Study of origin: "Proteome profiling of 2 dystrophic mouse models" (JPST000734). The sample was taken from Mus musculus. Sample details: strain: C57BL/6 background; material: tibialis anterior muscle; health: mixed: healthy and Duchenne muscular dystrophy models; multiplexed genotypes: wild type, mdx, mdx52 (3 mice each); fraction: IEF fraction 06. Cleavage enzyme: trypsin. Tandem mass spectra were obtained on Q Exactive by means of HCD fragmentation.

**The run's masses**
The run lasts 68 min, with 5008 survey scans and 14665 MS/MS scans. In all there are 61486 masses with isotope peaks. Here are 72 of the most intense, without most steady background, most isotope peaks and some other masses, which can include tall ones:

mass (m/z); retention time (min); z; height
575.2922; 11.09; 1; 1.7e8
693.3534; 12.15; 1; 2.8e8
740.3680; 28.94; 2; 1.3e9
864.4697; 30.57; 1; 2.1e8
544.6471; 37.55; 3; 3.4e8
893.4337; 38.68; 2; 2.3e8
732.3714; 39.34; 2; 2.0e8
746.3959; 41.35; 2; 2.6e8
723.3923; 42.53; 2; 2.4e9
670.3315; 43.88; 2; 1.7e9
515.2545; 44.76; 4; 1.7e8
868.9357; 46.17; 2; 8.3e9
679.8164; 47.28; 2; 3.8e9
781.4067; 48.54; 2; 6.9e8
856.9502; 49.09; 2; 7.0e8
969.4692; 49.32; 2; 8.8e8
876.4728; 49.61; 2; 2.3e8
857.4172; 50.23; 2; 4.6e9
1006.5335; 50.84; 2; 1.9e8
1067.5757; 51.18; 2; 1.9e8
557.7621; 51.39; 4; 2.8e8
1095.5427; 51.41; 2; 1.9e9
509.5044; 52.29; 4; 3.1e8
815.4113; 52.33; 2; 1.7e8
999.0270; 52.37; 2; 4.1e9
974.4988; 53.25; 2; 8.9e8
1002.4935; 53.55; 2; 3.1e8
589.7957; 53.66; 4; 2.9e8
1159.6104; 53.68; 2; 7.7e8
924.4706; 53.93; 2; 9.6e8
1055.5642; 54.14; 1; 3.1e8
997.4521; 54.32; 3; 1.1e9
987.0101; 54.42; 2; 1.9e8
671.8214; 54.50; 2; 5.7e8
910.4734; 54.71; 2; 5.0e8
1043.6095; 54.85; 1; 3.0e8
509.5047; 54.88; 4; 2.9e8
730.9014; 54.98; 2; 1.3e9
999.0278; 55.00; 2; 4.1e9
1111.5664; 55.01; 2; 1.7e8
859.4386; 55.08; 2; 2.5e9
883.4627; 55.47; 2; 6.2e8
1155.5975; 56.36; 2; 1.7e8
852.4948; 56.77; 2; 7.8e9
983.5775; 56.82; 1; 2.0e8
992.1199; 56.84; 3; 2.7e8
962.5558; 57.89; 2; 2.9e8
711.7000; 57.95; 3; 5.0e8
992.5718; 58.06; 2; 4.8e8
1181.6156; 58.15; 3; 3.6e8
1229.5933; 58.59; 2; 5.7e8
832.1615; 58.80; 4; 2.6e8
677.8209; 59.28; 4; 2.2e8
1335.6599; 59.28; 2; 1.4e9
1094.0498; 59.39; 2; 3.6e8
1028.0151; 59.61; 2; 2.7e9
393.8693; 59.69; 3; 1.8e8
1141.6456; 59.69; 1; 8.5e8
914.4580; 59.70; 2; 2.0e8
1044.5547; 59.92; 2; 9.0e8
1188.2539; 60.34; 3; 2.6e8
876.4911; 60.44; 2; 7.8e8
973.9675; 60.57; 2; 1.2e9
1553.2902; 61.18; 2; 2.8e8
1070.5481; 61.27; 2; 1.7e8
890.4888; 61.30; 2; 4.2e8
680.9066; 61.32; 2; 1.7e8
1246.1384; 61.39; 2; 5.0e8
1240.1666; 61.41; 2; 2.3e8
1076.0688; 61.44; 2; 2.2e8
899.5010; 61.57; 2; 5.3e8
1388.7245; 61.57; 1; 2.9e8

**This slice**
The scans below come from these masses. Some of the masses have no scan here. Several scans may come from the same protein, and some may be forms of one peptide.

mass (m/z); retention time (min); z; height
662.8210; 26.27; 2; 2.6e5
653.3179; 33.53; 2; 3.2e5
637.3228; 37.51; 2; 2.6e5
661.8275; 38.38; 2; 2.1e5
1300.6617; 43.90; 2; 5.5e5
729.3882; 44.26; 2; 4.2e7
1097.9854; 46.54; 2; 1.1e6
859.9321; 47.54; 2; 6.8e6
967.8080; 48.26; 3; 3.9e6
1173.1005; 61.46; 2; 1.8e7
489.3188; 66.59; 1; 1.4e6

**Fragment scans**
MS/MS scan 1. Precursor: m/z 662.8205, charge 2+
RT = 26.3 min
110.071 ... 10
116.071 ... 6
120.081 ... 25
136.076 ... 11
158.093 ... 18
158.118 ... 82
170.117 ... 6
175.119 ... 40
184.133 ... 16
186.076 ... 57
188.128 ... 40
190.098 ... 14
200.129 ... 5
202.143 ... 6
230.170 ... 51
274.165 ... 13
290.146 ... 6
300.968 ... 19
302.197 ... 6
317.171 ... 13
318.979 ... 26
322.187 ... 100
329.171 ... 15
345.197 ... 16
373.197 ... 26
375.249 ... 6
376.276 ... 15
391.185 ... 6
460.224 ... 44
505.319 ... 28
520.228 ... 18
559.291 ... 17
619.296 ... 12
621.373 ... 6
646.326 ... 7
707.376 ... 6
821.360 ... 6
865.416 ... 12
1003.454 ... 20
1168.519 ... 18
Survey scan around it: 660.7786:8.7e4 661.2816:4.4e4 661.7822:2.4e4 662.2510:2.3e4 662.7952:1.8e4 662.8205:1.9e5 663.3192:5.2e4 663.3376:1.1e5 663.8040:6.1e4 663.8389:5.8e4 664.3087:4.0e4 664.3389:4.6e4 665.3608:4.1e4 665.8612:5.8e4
Assignments:
- y1 +R, 175.119
- y2 +F, 322.187
- y7, 865.416
- b1 +[TMT6plex]-D, 345.197
- b2 +D, 460.224
- b3 +V, 559.291
- b4 +S, 646.326
- b7 +NQD, 1003.454
- y1-NH3, 158.093
- immonium F, 120.081
- tag ion, 230.170
Candidate: [TMT6plex]-DDVSNQDFR (prob. 99%)
From: Cytosolic phospholipase A2 epsilon (Pla2g4e, Q50L42)

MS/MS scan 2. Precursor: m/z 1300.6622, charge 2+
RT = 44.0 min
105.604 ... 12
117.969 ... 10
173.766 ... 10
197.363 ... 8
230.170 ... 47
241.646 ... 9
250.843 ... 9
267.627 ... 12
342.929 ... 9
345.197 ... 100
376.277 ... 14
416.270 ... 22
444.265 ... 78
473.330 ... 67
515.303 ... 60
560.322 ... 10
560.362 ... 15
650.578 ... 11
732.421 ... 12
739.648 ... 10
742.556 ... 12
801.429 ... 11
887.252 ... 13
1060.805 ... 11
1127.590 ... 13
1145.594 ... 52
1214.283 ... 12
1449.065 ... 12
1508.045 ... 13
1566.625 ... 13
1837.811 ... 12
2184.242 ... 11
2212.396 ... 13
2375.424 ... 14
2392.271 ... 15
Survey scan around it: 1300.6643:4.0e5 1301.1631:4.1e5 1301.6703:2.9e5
Assignments:
- y1 +K[TMT6plex], 376.277
- y2 +P, 473.330
- y3 +S, 560.362
- y9, 1145.594
- b1 +[TMT6plex]-D, 345.197
- b2 +V, 444.265
- b3 +A, 515.303
- y9-H2O, 1127.590
- a2, 416.270
- tag ion, 230.170
Candidate: [TMT6plex]-DVAPPM[Oxidation]EEEIVPGNDTTSPK[TMT6plex] (prob. 90%)
From: Microtubule-associated protein 4 (Map4, P27546)

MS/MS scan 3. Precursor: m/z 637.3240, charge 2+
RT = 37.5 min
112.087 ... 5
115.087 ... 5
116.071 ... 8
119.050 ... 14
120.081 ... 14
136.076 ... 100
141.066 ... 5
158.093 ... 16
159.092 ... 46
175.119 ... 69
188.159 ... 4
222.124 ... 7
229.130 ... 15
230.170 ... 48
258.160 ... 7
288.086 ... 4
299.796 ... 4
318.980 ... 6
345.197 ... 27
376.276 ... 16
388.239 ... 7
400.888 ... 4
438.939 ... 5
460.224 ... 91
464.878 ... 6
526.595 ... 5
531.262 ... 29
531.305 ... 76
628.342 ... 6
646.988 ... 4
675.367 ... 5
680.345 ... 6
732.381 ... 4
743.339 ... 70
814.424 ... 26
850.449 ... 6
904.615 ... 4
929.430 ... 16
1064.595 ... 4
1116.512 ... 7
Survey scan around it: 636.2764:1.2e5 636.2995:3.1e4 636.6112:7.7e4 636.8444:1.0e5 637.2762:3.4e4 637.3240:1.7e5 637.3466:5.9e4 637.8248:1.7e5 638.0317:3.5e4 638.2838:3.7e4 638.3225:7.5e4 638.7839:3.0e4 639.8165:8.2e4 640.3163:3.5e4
Assignments:
- y1 +R, 175.119
- y4 +WVA, 531.305
- y7 +APD, 814.424
- b1 +[TMT6plex]-D, 345.197
- b2 +D, 460.224
- b3 +A, 531.262
- b5 +PD, 743.339
- b6 +W, 929.430
- y1-NH3, 158.093
- y2-NH3, 229.130
- immonium R-NH3, 112.087
- immonium W, 159.092
- tag ion, 230.170
Candidate: [TMT6plex]-DDAPDWVAR (prob. 99%)
From: Amidophosphoribosyltransferase (Ppat, Q8CIH9)

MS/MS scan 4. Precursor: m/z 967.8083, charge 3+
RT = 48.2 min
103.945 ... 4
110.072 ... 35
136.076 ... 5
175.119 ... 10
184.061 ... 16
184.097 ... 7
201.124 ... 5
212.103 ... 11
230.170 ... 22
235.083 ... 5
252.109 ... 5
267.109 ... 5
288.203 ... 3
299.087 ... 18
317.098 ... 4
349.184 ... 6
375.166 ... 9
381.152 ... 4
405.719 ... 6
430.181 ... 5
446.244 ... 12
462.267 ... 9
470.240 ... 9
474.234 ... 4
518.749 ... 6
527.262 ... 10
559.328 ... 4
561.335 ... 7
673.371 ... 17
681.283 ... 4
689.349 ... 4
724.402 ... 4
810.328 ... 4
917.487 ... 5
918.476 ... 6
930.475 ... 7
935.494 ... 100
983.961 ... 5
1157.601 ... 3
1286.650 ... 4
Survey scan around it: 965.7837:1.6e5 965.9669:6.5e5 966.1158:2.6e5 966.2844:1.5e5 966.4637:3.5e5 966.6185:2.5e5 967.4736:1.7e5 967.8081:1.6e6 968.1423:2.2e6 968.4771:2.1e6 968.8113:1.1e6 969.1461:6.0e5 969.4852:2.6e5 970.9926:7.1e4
Assignments:
- y1 +R, 175.119
- y3 +SS, 349.184
- y4 +L, 462.267
- y5 +V, 561.335
- y6 +Y, 724.402
- y8 +PN, 935.494
- b2 +[TMT6plex]-TD, 446.244
- b3 +L, 559.328
- b4 +N, 673.371
- b5++ +H, 405.719
- b6++ +E, 470.240
- b7++ +N, 527.262
- b15++, 983.961
- y8-H2O, 917.487
- y8-NH3, 918.476
- b7-NH3++, 518.749
- b9-NH3++, 689.349
- internal LS, 201.124
- internal PN, 212.103
- internal NH, 252.109
- internal HE, 267.109
- internal PNY, 375.166
- internal NHE, 381.152
- internal PNYV, 474.234
- immonium H, 110.072
- immonium Y, 136.076
- tag ion, 230.170
Candidate: [TMT6plex]-TDLNHENLK[Succinyl]GGDDLDPNYVLSSR (prob. 75%)
From: Creatine kinase M-type (Ckm, P07310), if the peptide is right

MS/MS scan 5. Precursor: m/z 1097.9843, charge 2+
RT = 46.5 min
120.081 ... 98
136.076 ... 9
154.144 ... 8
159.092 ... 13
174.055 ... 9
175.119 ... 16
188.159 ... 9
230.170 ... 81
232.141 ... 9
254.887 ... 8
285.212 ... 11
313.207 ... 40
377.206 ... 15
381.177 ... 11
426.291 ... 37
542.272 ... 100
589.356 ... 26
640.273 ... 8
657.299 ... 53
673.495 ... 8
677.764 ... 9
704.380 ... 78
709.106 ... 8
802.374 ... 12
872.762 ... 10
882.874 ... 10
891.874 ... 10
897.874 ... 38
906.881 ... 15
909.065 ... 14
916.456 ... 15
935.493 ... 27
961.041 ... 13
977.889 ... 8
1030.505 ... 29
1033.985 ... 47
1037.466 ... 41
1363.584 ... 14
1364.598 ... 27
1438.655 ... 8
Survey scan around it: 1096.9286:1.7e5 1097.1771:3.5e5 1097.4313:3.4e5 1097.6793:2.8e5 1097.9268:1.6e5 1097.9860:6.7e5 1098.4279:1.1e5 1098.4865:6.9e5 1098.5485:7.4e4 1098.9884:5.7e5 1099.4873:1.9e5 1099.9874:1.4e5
Assignments:
- y1 +R, 175.119
- y2 +G, 232.141
- y4 +YF, 542.272
- y5 +D, 657.299
- y9, 1037.466
- b1 +[TMT6plex]-M[Oxidation], 377.206
- y5-NH3, 640.273
- y12-CH4SO, 1363.584
- b2-CH4SO, 426.291
- b3-CH4SO, 589.356
- b4-CH4SO, 704.380
- internal PPAD, 381.177
- immonium F, 120.081
- immonium Y, 136.076
- tag ion, 230.170
Candidate: [TMT6plex]-M[Oxidation]LYDM[Oxidation]ENPPADDYFGR (prob. 90%)
From: Lipoma-preferred partner homolog (Lpp, Q8BFW7)

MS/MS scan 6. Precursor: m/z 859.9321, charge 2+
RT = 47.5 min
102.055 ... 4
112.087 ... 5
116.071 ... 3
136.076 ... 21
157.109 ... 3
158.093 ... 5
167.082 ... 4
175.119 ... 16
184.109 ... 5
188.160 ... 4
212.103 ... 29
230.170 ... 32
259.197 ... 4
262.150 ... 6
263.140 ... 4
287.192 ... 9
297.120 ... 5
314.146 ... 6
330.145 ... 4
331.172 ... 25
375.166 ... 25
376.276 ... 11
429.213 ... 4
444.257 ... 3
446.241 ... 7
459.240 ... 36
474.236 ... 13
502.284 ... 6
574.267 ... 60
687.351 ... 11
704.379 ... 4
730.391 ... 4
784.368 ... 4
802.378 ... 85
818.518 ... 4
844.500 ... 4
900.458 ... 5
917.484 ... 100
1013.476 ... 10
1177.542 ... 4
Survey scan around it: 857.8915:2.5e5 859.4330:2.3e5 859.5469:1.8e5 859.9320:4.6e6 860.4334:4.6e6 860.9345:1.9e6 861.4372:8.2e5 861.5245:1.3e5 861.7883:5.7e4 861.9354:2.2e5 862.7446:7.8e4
Assignments:
- y1 +R, 175.119
- y2 +S, 262.150
- y3 +S[Dehydrated], 331.172
- y4 +L, 444.257
- y8, 917.484
- b1 +[TMT6plex]-G, 287.192
- b3 +GD, 459.240
- b4 +D, 574.267
- b5 +L, 687.351
- b6 +D, 802.378
- b8 +PN, 1013.476
- y1-H2O, 157.109
- y1-NH3, 158.093
- y3-NH3, 314.146
- y8-NH3, 900.458
- b6-H2O, 784.368
- a1, 259.197
- internal PN-CO, 184.109
- internal PN, 212.103
- internal YV, 263.140
- internal PNY, 375.166
- internal PNYV, 474.236
- immonium R-NH3, 112.087
- immonium Y, 136.076
- tag ion, 230.170
Candidate: [TMT6plex]-GGDDLDPNYVLS[Dehydrated]SR (prob. 80%); or [TMT6plex]-GGDDLDPNYVLSS[Dehydrated]R (prob. 5%)
Positional isomers that this scan does not fully resolve.
From: Creatine kinase M-type (Ckm, P07310) (or a close relative)

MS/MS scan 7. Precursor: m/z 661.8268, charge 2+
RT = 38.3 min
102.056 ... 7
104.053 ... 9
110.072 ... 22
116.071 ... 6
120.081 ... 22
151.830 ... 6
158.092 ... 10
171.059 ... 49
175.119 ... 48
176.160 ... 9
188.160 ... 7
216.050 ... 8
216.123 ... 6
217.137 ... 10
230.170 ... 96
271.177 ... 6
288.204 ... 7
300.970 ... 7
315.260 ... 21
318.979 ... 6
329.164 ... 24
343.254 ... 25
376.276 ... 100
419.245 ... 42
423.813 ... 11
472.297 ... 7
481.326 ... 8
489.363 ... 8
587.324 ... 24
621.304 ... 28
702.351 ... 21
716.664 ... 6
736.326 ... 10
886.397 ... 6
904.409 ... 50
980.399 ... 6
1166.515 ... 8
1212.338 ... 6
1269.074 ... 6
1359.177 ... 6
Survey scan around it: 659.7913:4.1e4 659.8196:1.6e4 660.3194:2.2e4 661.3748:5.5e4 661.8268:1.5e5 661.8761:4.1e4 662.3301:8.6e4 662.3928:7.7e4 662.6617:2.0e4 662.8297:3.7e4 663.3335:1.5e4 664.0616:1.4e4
Assignments:
- y1 +R, 175.119
- y2 +I, 288.204
- y3 +M, 419.245
- y5 +SD, 621.304
- y6 +D, 736.326
- y8 +ED, 980.399
- b1 +[TMT6plex]-I, 343.254
- b2 +E, 472.297
- b3 +D, 587.324
- b4 +D, 702.351
- b6 +SD, 904.409
- y1-NH3, 158.092
- y2-NH3, 271.177
- b6-H2O, 886.397
- a1, 315.260
- immonium E, 102.056
- immonium M, 104.053
- tag ion, 230.170
Candidate: [TMT6plex]-IEDDSDMIR (prob. 99%)
From: Syntaxin-binding protein 3 (Stxbp3, Q60770)

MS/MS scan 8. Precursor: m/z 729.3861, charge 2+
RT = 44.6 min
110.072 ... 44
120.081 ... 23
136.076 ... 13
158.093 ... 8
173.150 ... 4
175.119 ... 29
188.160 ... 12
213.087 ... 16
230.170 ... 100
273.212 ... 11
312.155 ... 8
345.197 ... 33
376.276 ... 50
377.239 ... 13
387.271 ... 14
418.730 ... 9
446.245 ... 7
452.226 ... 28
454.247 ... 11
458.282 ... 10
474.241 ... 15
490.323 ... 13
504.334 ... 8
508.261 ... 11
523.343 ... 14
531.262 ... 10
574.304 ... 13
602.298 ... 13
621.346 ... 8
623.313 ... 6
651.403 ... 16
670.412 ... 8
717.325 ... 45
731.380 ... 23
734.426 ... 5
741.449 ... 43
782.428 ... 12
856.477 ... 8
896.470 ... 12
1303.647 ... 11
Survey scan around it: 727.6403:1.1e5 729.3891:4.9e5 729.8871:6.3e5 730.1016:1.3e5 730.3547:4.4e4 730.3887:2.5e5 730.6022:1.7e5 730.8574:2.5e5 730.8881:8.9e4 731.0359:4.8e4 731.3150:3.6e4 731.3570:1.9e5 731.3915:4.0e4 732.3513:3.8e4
Assignments:
- y1 +K[TMT6plex], 376.276
- y2 +F, 523.343
- y3 +F, 670.412
- y4 +A, 741.449
- y5 +N[Deamidated], 856.477
- b1 +[TMT6plex]-D, 345.197
- b2 +E, 474.241
- b3 +G, 531.262
- b4 +A, 602.298
- b5 +N[Deamidated], 717.325
- a2, 446.245
- a4, 574.304
- immonium F, 120.081
- tag ion, 230.170
Candidate: [TMT6plex]-DEGAN[Deamidated]AFFK[TMT6plex] (prob. 99%)
From: ADP/ATP translocase 1 (Slc25a4, P48962)

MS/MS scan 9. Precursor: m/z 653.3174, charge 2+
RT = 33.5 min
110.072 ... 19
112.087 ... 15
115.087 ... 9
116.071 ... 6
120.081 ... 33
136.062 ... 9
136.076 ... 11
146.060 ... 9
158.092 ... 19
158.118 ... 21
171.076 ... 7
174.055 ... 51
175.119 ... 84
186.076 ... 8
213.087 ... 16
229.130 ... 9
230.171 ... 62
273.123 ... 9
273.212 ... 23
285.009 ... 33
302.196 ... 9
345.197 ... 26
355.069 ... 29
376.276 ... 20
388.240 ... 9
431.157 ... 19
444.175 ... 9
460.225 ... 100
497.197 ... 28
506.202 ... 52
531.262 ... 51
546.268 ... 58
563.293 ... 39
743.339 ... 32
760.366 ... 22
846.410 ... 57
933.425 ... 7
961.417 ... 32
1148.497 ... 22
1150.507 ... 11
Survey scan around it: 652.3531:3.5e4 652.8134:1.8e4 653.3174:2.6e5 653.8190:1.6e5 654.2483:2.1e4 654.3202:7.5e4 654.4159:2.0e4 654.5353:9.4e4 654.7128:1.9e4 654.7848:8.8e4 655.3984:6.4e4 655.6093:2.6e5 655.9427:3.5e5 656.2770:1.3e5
Against scan 3, this peptide measures about 31.99 Da heavier. Shared peaks include scan 3's b1, b2, b3, b5 and y1. Moved by the same mass: scan 3's b6 to 961.417, y4 to 563.293, y7 to 846.410.
Assignments:
- y1 +R, 175.119
- y4 +W[Dioxidation]VA, 563.293
- y7 +APD, 846.410
- b1 +[TMT6plex]-D, 345.197
- b2 +D, 460.225
- b3 +A, 531.262
- b5 +PD, 743.339
- b6 +W[Dioxidation], 961.417
- y1-NH3, 158.092
- y2-NH3, 229.130
- y4-NH3, 546.268
- internal PD, 213.087
- internal PDW[Dioxidation], 431.157
- immonium R-NH3, 112.087
- tag ion, 230.171
Candidate: [TMT6plex]-DDAPDW[Dioxidation]VAR (prob. 90%)
From: Amidophosphoribosyltransferase (Ppat, Q8CIH9)

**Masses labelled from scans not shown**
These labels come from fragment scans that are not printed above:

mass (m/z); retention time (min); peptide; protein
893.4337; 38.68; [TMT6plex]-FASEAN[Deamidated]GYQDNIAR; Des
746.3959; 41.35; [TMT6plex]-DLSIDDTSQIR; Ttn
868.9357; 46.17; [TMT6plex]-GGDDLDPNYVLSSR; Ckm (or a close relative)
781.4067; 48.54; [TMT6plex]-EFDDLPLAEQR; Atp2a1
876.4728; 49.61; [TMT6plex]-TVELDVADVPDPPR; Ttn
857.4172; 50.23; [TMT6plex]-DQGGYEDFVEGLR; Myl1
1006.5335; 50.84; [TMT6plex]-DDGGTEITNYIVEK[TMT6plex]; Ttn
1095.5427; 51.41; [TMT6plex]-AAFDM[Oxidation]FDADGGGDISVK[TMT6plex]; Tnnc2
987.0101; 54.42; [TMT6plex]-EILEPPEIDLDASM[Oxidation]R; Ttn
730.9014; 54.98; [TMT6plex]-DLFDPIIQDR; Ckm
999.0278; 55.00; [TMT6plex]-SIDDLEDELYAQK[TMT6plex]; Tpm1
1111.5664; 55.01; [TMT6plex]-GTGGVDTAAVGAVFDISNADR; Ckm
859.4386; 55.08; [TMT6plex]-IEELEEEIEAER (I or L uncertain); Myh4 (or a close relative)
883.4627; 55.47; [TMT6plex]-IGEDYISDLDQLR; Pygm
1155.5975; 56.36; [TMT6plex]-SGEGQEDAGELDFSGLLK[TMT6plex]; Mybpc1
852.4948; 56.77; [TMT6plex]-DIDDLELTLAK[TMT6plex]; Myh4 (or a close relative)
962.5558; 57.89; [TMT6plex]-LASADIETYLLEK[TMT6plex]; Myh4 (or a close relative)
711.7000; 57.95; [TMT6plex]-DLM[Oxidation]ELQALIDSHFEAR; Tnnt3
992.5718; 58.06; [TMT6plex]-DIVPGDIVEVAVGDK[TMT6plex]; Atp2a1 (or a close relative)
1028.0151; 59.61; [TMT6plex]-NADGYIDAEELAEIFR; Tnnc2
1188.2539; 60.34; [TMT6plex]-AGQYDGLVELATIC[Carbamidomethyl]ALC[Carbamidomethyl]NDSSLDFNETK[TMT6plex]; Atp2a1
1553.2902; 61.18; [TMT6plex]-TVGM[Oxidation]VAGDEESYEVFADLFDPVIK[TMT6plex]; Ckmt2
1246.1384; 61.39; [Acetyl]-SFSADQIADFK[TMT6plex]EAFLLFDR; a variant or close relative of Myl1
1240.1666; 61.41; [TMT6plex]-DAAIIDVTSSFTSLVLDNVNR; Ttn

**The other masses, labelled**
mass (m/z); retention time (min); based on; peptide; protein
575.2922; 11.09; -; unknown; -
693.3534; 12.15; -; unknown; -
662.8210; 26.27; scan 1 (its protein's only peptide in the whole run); [TMT6plex]-DDVSNQDFR; Pla2g4e (rests on one peptide)
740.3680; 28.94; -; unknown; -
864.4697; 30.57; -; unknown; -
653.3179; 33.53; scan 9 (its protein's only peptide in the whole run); [TMT6plex]-DDAPDW[Dioxidation]VAR; Ppat (rests on one peptide)
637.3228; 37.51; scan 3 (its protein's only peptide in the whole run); [TMT6plex]-DDAPDWVAR; Ppat (rests on one peptide)
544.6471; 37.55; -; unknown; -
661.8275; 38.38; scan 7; [TMT6plex]-IEDDSDMIR; Stxbp3
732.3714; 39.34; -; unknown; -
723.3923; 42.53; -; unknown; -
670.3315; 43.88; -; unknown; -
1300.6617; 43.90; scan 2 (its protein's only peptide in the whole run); [TMT6plex]-DVAPPM[Oxidation]EEEIVPGNDTTSPK[TMT6plex]; Map4 (rests on one peptide)
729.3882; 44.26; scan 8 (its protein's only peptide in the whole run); [TMT6plex]-DEGAN[Deamidated]AFFK[TMT6plex]; Slc25a4 (rests on one peptide)
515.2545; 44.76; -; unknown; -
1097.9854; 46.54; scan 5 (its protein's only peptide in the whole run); [TMT6plex]-M[Oxidation]LYDM[Oxidation]ENPPADDYFGR; Lpp (rests on one peptide)
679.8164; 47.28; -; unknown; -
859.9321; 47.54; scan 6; [TMT6plex]-GGDDLDPNYVLS[Dehydrated]SR (site uncertain); Ckm (or a close relative)
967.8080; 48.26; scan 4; [TMT6plex]-TDLNHENLK[Succinyl]GGDDLDPNYVLSSR (uncertain); Ckm, if the peptide is right
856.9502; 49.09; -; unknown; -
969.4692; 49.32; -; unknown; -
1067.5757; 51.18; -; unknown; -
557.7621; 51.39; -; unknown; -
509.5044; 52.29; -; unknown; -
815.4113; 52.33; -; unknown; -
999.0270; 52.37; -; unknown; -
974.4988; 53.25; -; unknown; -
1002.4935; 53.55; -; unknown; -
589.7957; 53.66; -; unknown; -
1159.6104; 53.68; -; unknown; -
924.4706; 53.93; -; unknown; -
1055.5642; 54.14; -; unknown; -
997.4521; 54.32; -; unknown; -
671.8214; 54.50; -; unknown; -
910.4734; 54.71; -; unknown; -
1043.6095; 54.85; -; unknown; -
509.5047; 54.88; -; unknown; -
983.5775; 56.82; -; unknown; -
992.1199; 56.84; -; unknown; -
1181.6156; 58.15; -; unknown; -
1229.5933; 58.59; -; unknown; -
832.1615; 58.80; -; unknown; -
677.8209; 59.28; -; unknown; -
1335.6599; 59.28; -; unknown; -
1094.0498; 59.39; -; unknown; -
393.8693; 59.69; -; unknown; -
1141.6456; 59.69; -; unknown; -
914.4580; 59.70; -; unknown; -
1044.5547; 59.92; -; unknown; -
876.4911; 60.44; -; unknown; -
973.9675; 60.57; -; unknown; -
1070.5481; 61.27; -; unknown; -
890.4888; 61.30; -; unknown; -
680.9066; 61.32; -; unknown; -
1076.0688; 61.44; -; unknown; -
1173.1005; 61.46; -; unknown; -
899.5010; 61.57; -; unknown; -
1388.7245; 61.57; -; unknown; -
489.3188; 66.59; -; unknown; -